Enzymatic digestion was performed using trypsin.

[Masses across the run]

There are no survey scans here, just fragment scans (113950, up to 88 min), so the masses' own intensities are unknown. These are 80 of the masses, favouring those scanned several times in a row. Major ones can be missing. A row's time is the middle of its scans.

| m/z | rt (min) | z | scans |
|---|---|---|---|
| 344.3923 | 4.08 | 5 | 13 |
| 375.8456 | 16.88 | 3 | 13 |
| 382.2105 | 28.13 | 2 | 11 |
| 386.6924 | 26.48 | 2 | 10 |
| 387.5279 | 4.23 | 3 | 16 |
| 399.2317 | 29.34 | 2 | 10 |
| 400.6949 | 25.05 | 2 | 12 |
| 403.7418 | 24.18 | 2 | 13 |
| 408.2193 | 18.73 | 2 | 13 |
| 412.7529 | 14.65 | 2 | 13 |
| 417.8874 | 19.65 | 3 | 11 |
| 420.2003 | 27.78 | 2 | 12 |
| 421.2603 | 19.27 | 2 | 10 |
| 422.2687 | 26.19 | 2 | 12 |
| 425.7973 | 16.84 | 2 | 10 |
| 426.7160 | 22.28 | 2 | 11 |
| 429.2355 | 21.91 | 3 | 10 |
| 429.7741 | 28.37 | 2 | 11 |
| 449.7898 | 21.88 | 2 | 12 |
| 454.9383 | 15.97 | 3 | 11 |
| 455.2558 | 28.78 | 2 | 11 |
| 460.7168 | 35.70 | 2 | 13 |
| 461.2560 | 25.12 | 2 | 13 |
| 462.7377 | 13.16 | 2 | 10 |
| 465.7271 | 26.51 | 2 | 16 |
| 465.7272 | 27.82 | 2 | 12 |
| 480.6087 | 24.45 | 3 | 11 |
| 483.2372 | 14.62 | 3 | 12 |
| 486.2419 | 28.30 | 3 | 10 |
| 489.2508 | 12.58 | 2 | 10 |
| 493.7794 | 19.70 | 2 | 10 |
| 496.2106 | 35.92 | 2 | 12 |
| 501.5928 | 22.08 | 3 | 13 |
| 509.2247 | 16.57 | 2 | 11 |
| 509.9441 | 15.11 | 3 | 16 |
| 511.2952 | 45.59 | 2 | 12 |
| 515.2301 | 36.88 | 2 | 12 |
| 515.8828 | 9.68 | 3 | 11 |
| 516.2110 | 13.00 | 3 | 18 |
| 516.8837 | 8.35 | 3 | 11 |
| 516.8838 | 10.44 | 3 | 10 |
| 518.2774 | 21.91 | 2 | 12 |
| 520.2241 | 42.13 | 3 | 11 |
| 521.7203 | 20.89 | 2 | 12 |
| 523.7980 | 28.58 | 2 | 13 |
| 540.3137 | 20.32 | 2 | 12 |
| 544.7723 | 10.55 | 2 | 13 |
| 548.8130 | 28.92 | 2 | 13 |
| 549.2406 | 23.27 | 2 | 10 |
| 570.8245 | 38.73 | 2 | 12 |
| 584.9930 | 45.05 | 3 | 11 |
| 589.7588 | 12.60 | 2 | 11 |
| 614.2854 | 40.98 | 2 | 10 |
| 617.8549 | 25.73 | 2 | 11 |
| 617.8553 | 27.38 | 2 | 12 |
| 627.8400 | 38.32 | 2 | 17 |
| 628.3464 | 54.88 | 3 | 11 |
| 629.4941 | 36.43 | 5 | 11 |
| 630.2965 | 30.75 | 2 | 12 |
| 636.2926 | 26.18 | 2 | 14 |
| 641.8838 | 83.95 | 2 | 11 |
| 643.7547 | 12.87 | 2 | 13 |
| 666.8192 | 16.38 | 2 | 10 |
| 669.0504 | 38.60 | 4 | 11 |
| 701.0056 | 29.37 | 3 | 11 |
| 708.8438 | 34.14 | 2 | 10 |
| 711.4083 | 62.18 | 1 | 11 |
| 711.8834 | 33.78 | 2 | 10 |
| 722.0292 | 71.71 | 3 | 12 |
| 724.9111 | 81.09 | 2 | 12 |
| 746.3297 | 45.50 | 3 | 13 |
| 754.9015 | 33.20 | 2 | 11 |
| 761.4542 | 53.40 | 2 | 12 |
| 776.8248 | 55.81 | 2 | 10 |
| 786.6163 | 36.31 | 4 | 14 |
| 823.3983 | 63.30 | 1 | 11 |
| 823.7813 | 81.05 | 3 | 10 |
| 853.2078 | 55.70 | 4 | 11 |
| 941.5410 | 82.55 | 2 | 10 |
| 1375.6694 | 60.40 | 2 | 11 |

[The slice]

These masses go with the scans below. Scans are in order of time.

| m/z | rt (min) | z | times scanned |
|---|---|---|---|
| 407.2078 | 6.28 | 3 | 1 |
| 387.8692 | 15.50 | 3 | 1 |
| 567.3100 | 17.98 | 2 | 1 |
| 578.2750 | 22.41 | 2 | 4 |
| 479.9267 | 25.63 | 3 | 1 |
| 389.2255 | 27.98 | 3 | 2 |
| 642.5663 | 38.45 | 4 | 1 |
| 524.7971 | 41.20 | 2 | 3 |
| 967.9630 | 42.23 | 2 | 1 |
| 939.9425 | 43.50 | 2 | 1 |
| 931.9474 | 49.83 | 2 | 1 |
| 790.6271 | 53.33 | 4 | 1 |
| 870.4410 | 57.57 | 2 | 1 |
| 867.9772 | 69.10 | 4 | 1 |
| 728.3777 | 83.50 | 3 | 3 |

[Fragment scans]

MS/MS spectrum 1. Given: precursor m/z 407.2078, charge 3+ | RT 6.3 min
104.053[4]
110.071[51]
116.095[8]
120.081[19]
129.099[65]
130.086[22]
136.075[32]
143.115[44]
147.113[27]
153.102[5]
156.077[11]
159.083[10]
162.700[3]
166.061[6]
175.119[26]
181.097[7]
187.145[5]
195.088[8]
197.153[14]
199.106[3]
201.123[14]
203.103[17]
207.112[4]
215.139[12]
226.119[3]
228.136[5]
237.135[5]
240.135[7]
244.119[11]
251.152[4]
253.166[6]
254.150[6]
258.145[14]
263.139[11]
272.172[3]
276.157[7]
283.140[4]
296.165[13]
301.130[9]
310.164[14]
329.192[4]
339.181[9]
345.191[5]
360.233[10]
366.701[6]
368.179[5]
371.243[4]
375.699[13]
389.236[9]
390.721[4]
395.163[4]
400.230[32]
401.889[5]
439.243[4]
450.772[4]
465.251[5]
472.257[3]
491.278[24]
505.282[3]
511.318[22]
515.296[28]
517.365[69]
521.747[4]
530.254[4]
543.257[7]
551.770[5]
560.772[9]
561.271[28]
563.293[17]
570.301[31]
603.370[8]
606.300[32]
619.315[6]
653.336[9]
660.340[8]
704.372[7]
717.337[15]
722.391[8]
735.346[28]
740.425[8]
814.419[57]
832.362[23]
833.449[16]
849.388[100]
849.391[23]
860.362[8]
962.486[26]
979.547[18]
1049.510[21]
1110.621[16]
Potential peptides:
- VASINEDMGKR (99%)
Peak identities: y1+ = 175.119, y3+ = 360.233, y4+ = 491.278, y5+ = 606.300, y6+ = 735.346, y6++ = 368.179, y7+ = 849.388, y8+ = 962.486, y9+ = 1049.510, y10++ = 560.772, b3+ = 258.145, y6-H2O+ = 717.337, y7-NH3+ = 832.362, y10-H2O++ = 551.770, b2-H2O+ = 153.102, b3-H2O+ = 240.135, a2+ = 143.115, M immonium = 104.053

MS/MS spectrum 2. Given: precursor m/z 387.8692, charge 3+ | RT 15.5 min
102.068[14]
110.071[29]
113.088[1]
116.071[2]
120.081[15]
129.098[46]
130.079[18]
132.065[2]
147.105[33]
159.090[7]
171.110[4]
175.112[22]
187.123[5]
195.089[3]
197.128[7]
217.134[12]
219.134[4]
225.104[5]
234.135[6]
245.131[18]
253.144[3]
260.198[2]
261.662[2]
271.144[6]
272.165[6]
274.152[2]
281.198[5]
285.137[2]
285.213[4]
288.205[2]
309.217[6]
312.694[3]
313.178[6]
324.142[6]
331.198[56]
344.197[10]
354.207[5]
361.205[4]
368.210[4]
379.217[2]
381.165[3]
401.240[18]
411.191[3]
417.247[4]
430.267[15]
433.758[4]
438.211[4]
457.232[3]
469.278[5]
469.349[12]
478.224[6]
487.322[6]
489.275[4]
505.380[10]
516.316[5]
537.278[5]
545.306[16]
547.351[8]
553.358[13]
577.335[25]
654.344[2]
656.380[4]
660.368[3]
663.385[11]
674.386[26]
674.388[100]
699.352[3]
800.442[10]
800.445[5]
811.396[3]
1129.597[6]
Potential peptides:
- SSWHFVGNVK as its M+1 isotope (70%)
Peak identities: y4+ = 417.247, y5+ = 516.316, y6+ = 663.385, y7+ = 800.442, y9++ = 537.278, H immonium = 110.071, F immonium = 120.081, W immonium = 159.090

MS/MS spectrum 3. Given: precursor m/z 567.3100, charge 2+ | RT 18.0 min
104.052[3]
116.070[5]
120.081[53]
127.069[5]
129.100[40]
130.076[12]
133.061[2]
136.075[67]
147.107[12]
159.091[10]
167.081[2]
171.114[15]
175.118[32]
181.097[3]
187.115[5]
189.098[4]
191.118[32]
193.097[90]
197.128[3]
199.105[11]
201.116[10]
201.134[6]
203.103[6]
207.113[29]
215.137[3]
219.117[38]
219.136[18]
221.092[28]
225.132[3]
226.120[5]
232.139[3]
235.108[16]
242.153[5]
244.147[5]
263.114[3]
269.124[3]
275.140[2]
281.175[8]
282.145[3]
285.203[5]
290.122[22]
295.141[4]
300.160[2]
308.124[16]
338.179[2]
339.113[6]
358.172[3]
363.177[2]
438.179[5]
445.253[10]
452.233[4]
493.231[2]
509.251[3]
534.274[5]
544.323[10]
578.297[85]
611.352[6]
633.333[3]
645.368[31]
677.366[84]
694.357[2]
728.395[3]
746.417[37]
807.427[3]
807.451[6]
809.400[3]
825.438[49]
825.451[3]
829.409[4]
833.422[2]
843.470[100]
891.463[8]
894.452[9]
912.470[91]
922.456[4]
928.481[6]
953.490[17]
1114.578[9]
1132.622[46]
Potential peptides:
- AFAPTTVNVGR as its M+1 isotope (99%)
Peak identities: y1+ = 175.118, y2+ = 232.139, y4+ = 445.253, y5+ = 544.323, y6+ = 645.368, y7+ = 746.417, y8+ = 843.470, y8-H2O+ = 825.451, a2+ = 191.118, F immonium = 120.081

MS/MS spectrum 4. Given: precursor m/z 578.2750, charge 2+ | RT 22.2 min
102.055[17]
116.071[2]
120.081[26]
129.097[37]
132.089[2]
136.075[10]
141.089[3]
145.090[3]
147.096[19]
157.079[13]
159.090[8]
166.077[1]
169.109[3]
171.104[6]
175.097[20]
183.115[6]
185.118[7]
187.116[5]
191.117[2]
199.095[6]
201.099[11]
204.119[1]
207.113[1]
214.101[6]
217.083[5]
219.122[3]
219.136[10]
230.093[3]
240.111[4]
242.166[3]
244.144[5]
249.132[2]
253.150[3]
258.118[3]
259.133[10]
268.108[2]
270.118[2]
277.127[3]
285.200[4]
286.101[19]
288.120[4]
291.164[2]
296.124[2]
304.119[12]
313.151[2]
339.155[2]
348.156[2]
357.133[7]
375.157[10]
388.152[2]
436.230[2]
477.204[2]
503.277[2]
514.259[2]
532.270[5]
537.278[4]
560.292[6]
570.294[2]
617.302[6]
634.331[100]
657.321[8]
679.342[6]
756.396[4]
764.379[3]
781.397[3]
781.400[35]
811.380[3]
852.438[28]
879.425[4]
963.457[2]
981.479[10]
Potential peptides:
- SSEAFPTNFR (99%)
Peak identities: y3+ = 436.230, y4+ = 537.278, y5+ = 634.331, y6+ = 781.400, y7+ = 852.438, y8+ = 981.479, y5-NH3+ = 617.302, y6-NH3+ = 764.379, b3-H2O+ = 286.101, int(SE) = 217.083, int(SEA) = 288.120, int(PTN) = 313.151, int(EAF) = 348.156, E immonium = 102.055, F immonium = 120.081

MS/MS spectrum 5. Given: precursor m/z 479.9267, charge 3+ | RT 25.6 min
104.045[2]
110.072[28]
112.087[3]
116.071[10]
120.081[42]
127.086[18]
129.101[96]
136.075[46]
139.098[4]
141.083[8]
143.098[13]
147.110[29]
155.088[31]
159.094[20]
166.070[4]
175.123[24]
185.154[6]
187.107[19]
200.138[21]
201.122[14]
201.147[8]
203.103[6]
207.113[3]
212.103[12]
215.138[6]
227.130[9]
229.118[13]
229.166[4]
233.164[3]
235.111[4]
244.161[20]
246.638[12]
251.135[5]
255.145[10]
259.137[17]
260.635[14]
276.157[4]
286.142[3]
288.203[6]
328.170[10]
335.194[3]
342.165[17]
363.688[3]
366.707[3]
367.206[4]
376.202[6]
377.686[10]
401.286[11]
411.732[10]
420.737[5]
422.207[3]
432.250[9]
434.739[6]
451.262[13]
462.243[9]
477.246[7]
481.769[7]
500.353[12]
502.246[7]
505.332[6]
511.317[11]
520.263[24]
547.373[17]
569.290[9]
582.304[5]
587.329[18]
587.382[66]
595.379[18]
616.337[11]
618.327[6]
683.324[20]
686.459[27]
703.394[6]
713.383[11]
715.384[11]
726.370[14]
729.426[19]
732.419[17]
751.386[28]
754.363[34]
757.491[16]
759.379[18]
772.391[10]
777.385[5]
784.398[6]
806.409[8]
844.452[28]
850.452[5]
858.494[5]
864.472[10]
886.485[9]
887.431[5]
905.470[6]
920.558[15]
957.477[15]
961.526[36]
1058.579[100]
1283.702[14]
Potential peptides:
- PGPGAPPIYHYIR (98%)
Peak identities: y2+ = 288.203, y3+ = 451.262, y5+ = 751.386, y5++ = 376.202, y6+ = 864.472, y7+ = 961.526, y8+ = 1058.579, y11+ = 1283.702, b6+ = 477.246, b9+ = 850.452, a2+ = 127.086, int(GPG) = 212.103, H immonium = 110.072, R-NH3 immonium = 112.087, Y immonium = 136.075

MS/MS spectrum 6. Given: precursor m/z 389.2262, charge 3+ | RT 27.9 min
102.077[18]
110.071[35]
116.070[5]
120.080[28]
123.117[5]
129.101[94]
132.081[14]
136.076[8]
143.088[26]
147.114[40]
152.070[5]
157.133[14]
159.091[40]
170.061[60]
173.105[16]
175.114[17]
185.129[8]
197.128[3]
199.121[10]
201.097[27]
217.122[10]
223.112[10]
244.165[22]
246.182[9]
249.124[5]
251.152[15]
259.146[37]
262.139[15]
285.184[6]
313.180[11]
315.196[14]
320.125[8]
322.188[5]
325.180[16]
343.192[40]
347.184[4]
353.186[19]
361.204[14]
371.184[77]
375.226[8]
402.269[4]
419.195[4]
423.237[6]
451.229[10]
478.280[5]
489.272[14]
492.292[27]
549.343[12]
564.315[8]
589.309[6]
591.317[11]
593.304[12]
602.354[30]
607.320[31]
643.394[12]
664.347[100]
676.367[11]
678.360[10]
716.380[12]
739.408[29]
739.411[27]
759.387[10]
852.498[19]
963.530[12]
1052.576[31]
Potential peptides:
- LAELHLNLDK (90%)
Peak identities: y1+ = 147.114, y2+ = 262.139, y3+ = 375.226, y4+ = 489.272, y5+ = 602.354, y6+ = 739.411, y7+ = 852.498, y9+ = 1052.576, b2+ = 185.129, b5+ = 564.315, y1-H2O+ = 129.101, y6-H2O++ = 361.204, y8-H2O+ = 963.530, a2+ = 157.133, int(AELH) = 451.229, int(LHLN) = 478.280, H immonium = 110.071

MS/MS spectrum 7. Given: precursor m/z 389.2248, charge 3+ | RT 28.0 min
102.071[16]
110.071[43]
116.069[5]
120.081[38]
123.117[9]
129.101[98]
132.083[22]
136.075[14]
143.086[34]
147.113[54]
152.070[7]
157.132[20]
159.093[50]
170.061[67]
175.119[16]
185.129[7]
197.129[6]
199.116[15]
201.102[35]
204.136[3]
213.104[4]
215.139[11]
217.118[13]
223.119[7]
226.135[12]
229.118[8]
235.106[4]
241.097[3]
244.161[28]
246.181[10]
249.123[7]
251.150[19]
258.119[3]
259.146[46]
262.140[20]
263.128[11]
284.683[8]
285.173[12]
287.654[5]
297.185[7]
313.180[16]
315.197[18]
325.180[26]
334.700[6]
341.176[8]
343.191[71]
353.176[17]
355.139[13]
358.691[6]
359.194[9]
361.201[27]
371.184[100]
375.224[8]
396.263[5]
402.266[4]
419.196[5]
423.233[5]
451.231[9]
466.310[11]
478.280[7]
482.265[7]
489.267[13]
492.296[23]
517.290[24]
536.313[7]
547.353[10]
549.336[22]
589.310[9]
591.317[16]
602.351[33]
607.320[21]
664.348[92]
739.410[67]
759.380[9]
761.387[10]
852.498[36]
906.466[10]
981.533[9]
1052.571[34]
The same precursor as scan 6 and at about the same time. The peaks in common include that scan's y1+, y2+, y3+, y4+, y5+, y6+, y7+ and y9+.
Potential peptides:
- LAELHLNLDK (99%)
Peak identities: y1+ = 147.113, y2+ = 262.140, y3+ = 375.224, y4+ = 489.267, y5+ = 602.351, y6+ = 739.410, y7+ = 852.498, y8+ = 981.533, y9+ = 1052.571, b2+ = 185.129, y1-H2O+ = 129.101, y6-H2O++ = 361.201, y8-H2O++ = 482.265, a2+ = 157.132, int(AELH) = 451.231, int(LHLN) = 478.280, H immonium = 110.071

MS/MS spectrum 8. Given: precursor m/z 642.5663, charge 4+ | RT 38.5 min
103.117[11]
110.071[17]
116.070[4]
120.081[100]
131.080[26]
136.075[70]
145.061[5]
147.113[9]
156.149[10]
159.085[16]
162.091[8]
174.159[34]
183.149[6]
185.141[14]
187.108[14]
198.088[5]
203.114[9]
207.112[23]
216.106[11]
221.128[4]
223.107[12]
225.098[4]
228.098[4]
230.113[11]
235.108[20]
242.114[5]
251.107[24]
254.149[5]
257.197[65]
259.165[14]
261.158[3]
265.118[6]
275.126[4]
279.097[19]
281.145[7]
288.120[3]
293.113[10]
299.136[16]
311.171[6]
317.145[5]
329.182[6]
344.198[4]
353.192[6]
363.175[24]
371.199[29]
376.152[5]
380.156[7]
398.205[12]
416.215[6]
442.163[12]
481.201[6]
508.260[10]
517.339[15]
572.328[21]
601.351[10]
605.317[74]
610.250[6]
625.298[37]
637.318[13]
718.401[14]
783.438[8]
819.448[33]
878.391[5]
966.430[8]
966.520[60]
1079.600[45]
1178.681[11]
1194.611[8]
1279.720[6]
Potential peptides:
- FSYETEGTSASGATVIFTLPHHSK (99%)
Peak identities: y1+ = 147.113, y3+ = 371.199, y4+ = 508.260, y5+ = 605.317, y6+ = 718.401, y7+ = 819.448, y8+ = 966.520, y9+ = 1079.600, y10+ = 1178.681, y11+ = 1279.720, b2+ = 235.108, y3-H2O+ = 353.192, b3-H2O+ = 380.156, b5-H2O+ = 610.250, a2+ = 207.112, int(SG) = 145.061, int(HS) = 225.098, int(GAT) = 230.113, int(YE-CO) = 265.118, int(HH) = 275.126, int(TEG) = 288.120, int(YE) = 293.113, int(GTSA) = 317.145, int(GATV) = 329.182, H immonium = 110.071, F immonium = 120.081, Y immonium = 136.075

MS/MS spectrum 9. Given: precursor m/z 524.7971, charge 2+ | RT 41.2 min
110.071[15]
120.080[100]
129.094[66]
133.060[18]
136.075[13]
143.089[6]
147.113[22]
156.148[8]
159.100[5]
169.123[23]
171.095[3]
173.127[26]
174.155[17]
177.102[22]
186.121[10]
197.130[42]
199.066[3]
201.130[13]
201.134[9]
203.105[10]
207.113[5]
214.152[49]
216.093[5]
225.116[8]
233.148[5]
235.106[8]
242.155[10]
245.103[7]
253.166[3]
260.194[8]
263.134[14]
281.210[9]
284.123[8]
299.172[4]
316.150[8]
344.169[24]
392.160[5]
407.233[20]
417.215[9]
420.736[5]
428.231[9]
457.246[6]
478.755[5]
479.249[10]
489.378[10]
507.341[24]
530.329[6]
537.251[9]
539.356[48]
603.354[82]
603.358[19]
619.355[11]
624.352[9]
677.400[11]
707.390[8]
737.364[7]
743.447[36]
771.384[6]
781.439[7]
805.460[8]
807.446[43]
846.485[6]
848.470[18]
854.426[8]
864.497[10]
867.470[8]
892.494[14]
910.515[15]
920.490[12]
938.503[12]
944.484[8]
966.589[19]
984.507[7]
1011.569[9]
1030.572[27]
Potential peptides:
- QIGFPVM(ox)IK (99%)
Peak identities: y1+ = 147.113, y2+ = 260.194, y3+ = 407.233, y5+ = 603.354, y7+ = 807.446, b3+ = 299.172, y5-CH4SO+ = 539.356, y7-CH4SO+ = 743.447, b4-H2O+ = 428.231, b6-H2O+ = 624.352, b7-H2O+ = 771.384, a2+ = 214.152, int(PVM(ox)I) = 457.246, F immonium = 120.080

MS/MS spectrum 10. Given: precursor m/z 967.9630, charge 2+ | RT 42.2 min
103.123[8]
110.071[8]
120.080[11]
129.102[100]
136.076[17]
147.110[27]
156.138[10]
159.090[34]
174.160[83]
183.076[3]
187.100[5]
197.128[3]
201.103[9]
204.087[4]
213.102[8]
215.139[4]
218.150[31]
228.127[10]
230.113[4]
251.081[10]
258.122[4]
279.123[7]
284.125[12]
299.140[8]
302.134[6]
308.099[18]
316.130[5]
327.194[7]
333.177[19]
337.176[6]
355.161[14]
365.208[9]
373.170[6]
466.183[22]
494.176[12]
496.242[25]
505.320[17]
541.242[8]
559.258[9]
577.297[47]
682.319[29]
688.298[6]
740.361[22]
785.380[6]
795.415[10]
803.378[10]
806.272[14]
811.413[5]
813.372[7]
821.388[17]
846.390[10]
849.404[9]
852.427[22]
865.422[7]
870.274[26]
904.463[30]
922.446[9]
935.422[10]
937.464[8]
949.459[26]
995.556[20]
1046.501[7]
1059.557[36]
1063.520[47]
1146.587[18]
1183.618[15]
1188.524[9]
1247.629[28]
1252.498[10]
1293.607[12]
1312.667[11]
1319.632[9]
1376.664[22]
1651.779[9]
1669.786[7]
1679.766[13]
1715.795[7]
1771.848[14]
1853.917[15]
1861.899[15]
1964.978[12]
Potential peptides:
- EATAWETSPM(ox)DIAQGIAK (90%)
Peak identities: y2+ = 218.150, y10+ = 1059.557, y11+ = 1146.587, y12+ = 1247.629, y13+ = 1376.664, b3+ = 302.134, b4+ = 373.170, b5+ = 559.258, b6+ = 688.298, y1-H2O+ = 129.102, y10-CH4SO+ = 995.556, b2-H2O+ = 183.076, b3-H2O+ = 284.125, b4-H2O+ = 355.161, b5-H2O+ = 541.242, W immonium = 159.090

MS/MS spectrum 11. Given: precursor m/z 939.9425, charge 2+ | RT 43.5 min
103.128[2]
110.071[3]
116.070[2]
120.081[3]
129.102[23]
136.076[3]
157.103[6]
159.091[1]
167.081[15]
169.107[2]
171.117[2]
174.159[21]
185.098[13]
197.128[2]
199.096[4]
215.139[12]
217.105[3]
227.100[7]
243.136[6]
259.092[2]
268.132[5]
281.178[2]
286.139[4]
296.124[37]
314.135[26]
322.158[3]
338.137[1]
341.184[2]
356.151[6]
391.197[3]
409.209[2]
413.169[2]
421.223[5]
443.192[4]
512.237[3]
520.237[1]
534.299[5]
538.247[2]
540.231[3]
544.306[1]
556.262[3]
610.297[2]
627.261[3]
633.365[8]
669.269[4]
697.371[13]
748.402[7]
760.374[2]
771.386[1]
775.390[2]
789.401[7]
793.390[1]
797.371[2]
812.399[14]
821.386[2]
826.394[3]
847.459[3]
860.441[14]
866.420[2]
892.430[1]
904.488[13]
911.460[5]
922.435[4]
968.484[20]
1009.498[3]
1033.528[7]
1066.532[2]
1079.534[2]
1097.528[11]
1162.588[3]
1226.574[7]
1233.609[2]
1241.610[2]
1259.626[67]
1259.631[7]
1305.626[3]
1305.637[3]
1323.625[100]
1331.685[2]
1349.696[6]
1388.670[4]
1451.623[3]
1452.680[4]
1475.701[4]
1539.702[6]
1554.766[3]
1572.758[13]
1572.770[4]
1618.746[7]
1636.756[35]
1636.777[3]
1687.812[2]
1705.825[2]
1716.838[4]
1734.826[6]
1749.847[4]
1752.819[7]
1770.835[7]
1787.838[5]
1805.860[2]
Potential peptides:
- ELPSEPEEGVDYLVM(ox)R (99%)
Peak identities: y2+ = 322.158, y3+ = 421.223, y5+ = 697.371, y6+ = 812.399, y7+ = 911.460, y8+ = 968.484, y9+ = 1097.528, y10+ = 1226.574, y11+ = 1323.625, y12+ = 1452.680, y13+ = 1539.702, y14+ = 1636.756, y15+ = 1749.847, b2+ = 243.136, b5+ = 556.262, y6-CH4SO+ = 748.402, y8-CH4SO+ = 904.488, y9-CH4SO+ = 1033.528, y9-H2O+ = 1079.534, y11-CH4SO+ = 1259.631, y11-H2O+ = 1305.626, y12-CH4SO+ = 1388.670, y13-CH4SO+ = 1475.701, y14-CH4SO+ = 1572.758, y14-H2O+ = 1618.746, y15-H2O++ = 866.420, b4-H2O+ = 409.209, b5-H2O+ = 538.247, a2+ = 215.139, int(EGV) = 286.139, int(PSE-H2O) = 296.124, int(PSE) = 314.135, int(PEEG) = 413.169, int(PEEGV) = 512.237, int(PSEPE) = 540.231, int(PEEGVD) = 627.261, int(PSEPEE) = 669.269, Y immonium = 136.076

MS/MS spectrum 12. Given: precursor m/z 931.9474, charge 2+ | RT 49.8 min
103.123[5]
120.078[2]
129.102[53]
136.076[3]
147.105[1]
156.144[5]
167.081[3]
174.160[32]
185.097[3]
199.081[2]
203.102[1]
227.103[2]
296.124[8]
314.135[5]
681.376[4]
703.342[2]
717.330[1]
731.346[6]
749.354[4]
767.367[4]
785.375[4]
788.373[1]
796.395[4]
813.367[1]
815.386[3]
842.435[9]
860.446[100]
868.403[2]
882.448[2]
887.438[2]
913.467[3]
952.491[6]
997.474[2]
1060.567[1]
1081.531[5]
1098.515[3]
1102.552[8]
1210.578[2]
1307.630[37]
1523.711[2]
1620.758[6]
Relative to scan 11, the neutral mass is about 15.99 Da lighter. Moved by the same mass: that scan's y5+ to 681.376, y6+ to 796.395, y8+ to 952.491, y9+ to 1081.531, y10+ to 1210.578.
Potential peptides:
- ELPSEPEEGVDYLVMR (99%)
Peak identities: y5+ = 681.376, y6+ = 796.395, y8+ = 952.491, y9+ = 1081.531, y10+ = 1210.578, y11+ = 1307.630, y13+ = 1523.711, y14+ = 1620.758, Y immonium = 136.076

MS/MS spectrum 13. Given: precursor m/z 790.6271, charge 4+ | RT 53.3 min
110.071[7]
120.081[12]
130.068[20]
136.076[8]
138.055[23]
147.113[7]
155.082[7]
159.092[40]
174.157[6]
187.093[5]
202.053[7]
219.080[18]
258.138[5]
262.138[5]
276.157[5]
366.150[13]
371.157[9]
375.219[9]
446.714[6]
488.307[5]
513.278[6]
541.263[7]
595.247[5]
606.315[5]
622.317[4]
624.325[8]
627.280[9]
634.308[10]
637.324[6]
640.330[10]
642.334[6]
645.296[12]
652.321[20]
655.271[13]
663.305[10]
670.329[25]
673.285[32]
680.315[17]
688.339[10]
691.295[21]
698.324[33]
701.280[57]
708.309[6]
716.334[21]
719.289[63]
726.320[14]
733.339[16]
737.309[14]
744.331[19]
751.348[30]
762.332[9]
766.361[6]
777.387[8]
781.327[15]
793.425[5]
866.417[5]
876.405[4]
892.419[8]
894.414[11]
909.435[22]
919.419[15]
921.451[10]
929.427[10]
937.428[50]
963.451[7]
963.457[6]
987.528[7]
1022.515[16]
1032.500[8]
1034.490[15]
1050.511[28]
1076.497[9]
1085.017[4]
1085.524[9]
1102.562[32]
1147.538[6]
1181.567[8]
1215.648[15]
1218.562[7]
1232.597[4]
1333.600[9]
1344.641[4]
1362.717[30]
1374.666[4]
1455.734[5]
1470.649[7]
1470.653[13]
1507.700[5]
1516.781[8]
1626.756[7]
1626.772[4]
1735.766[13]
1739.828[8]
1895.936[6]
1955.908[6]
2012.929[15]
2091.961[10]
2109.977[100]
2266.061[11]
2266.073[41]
Potential peptides:
- RHPDSASWLPGTDGLVHDAAFYEFDVEK (99%)
Peak identities: y1+ = 147.113, y2+ = 276.157, y3+ = 375.219, y5+ = 637.324, y6+ = 766.361, y7+ = 929.427, y8+ = 1076.497, y9+ = 1147.538, y10+ = 1218.562, y11+ = 1333.600, y12+ = 1470.653, y15+ = 1739.828, y17+ = 1955.908, y19+ = 2109.977, b7+ = 751.348, b8+ = 937.428, b9+ = 1050.511, y2-NH3++ = 130.068, y19-H2O+ = 2091.961, b7-H2O+ = 733.339, b8-H2O+ = 919.419, b9-H2O+ = 1032.500, a8+ = 909.435, a9+ = 1022.515, int(PDSA) = 371.157, int(PGTDGL) = 541.263, H immonium = 110.071, F immonium = 120.081, Y immonium = 136.076, W immonium = 159.092

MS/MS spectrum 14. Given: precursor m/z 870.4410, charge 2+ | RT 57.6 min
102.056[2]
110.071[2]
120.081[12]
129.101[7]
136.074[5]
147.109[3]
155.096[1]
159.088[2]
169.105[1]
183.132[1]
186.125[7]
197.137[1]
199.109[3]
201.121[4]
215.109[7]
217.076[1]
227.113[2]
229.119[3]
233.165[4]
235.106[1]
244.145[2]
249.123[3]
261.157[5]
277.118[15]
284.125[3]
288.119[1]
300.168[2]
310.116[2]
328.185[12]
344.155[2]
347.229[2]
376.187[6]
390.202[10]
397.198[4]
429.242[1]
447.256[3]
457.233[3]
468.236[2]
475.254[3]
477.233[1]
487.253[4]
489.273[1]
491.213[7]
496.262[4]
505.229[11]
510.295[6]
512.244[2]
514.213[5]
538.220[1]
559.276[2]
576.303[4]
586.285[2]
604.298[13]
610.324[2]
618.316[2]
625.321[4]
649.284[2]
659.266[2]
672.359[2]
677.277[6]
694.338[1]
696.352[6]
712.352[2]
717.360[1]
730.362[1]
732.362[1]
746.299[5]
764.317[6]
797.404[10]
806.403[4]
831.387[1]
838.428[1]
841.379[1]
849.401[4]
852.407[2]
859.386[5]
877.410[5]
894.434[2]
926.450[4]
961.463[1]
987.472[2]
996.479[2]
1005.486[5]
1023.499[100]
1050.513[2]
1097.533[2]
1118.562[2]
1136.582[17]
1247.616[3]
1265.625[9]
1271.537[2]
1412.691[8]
Potential peptides:
- VDIFEIPETGEYSIK (99%)
Peak identities: y3+ = 347.229, y4+ = 510.295, y6+ = 696.352, y7+ = 797.404, y8+ = 926.450, y9+ = 1023.499, y10+ = 1136.582, y11+ = 1265.625, y12+ = 1412.691, b3+ = 328.185, b4+ = 475.254, b5+ = 604.298, y1-H2O+ = 129.101, y7-H2O++ = 390.202, y9-H2O+ = 1005.486, y10-H2O+ = 1118.562, y11-H2O+ = 1247.616, b5-H2O+ = 586.285, a5+ = 576.303, int(DI) = 229.119, int(IF-CO) = 233.165, int(FE-CO) = 249.123, int(IF) = 261.157, int(FE) = 277.118, int(ETG) = 288.119, int(DIF) = 376.187, int(FEIP) = 487.253, int(DIFE) = 505.229, int(PETGE) = 514.213, int(PETGEY) = 677.277, E immonium = 102.056, F immonium = 120.081, Y immonium = 136.074

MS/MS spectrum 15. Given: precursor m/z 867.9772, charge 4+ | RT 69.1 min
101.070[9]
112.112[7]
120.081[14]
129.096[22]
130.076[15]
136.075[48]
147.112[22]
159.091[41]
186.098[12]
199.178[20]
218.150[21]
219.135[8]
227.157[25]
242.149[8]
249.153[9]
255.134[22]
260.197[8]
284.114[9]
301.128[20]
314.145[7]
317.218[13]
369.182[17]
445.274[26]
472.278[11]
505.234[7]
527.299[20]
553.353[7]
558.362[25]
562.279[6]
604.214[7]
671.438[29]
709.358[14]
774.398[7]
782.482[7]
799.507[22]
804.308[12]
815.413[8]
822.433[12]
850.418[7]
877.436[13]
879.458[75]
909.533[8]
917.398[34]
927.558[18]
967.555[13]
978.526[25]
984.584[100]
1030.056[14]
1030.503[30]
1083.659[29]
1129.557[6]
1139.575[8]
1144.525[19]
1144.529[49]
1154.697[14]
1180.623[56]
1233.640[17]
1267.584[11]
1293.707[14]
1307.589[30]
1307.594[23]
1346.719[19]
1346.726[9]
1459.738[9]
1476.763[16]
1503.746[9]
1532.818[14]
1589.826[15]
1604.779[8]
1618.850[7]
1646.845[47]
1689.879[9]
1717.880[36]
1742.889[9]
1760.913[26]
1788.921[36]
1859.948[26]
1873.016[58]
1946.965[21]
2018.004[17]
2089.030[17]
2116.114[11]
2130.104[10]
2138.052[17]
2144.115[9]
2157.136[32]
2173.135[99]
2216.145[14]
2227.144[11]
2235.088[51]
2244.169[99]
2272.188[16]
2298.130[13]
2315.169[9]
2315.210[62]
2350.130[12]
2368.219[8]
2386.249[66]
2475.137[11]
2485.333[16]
Potential peptides:
- LLWNPPTPQHDHPILIWGGAAAVGQQLIQVAK (99%)
Peak identities: y1+ = 147.112, y2+ = 218.150, y3+ = 317.218, y4+ = 445.274, y5+ = 558.362, y6+ = 671.438, y7+ = 799.507, y8+ = 927.558, y9+ = 984.584, y10+ = 1083.659, y11+ = 1154.697, b4+ = 527.299, b14+ = 1646.845, b16+ = 1873.016, b17++ = 1030.056, b18+ = 2116.114, b19+ = 2173.135, b20+ = 2244.169, b21+ = 2315.210, b22+ = 2386.249, b23+ = 2485.333, y7-NH3+ = 782.482, y9-NH3+ = 967.555, b14-NH3++ = 815.413, b15-NH3+ = 1742.889, b20-NH3+ = 2227.144, b22-H2O+ = 2368.219, a2+ = 199.178, a14+ = 1618.850, int(QL) = 242.149, int(WN) = 301.128, int(GQQ) = 314.145, Q immonium = 101.070, W immonium = 159.091

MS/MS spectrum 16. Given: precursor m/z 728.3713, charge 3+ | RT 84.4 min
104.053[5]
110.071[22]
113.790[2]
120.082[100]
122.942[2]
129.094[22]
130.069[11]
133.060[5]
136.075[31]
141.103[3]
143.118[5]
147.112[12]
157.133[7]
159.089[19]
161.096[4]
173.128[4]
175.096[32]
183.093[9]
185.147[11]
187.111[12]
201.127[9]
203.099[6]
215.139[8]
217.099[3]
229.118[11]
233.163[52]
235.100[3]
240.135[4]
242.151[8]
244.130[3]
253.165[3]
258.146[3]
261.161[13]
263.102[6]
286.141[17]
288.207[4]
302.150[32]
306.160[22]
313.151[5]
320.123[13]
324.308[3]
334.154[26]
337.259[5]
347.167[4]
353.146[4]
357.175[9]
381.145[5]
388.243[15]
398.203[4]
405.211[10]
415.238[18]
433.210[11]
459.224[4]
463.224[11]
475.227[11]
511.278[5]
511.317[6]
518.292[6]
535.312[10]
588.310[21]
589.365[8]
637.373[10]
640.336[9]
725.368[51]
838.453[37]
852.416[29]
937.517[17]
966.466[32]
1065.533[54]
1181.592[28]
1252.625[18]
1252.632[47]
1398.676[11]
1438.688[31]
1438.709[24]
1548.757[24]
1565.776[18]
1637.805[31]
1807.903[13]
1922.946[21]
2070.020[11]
Potential peptides:
- IFDGLAQWADEVIHLQDGR (99%)
Peak identities: y3+ = 347.167, y4+ = 475.227, y5+ = 588.310, y6+ = 725.368, y7+ = 838.453, y8+ = 937.517, y10+ = 1181.592, y11+ = 1252.625, y12+ = 1438.709, y14+ = 1637.805, y16+ = 1807.903, y17+ = 1922.946, y18+ = 2070.020, b2+ = 261.161, b4+ = 433.210, y5-NH3++ = 286.141, y13-H2O+ = 1548.757, a2+ = 233.163, a4+ = 405.211, int(EV) = 229.118, int(LQ) = 242.151, int(FD) = 263.102, int(FDG) = 320.123, int(LQD) = 357.175, H immonium = 110.071, F immonium = 120.082

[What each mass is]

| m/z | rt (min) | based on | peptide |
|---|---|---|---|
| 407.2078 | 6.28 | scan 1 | VASINEDMGKR |
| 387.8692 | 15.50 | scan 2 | SSWHFVGNVK as its M+1 isotope (uncertain) |
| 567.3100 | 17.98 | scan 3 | AFAPTTVNVGR as its M+1 isotope |
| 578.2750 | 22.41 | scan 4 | SSEAFPTNFR |
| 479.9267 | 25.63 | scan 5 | PGPGAPPIYHYIR |
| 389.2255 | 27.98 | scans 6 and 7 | LAELHLNLDK |
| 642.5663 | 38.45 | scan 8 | FSYETEGTSASGATVIFTLPHHSK |
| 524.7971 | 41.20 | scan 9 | QIGFPVM(ox)IK |
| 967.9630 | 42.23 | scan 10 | EATAWETSPM(ox)DIAQGIAK |
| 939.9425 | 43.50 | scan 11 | ELPSEPEEGVDYLVM(ox)R |
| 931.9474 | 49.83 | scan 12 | ELPSEPEEGVDYLVMR |
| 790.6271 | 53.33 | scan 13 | RHPDSASWLPGTDGLVHDAAFYEFDVEK |
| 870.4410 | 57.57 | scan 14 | VDIFEIPETGEYSIK |
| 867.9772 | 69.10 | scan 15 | LLWNPPTPQHDHPILIWGGAAAVGQQLIQVAK |
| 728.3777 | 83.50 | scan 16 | IFDGLAQWADEVIHLQDGR |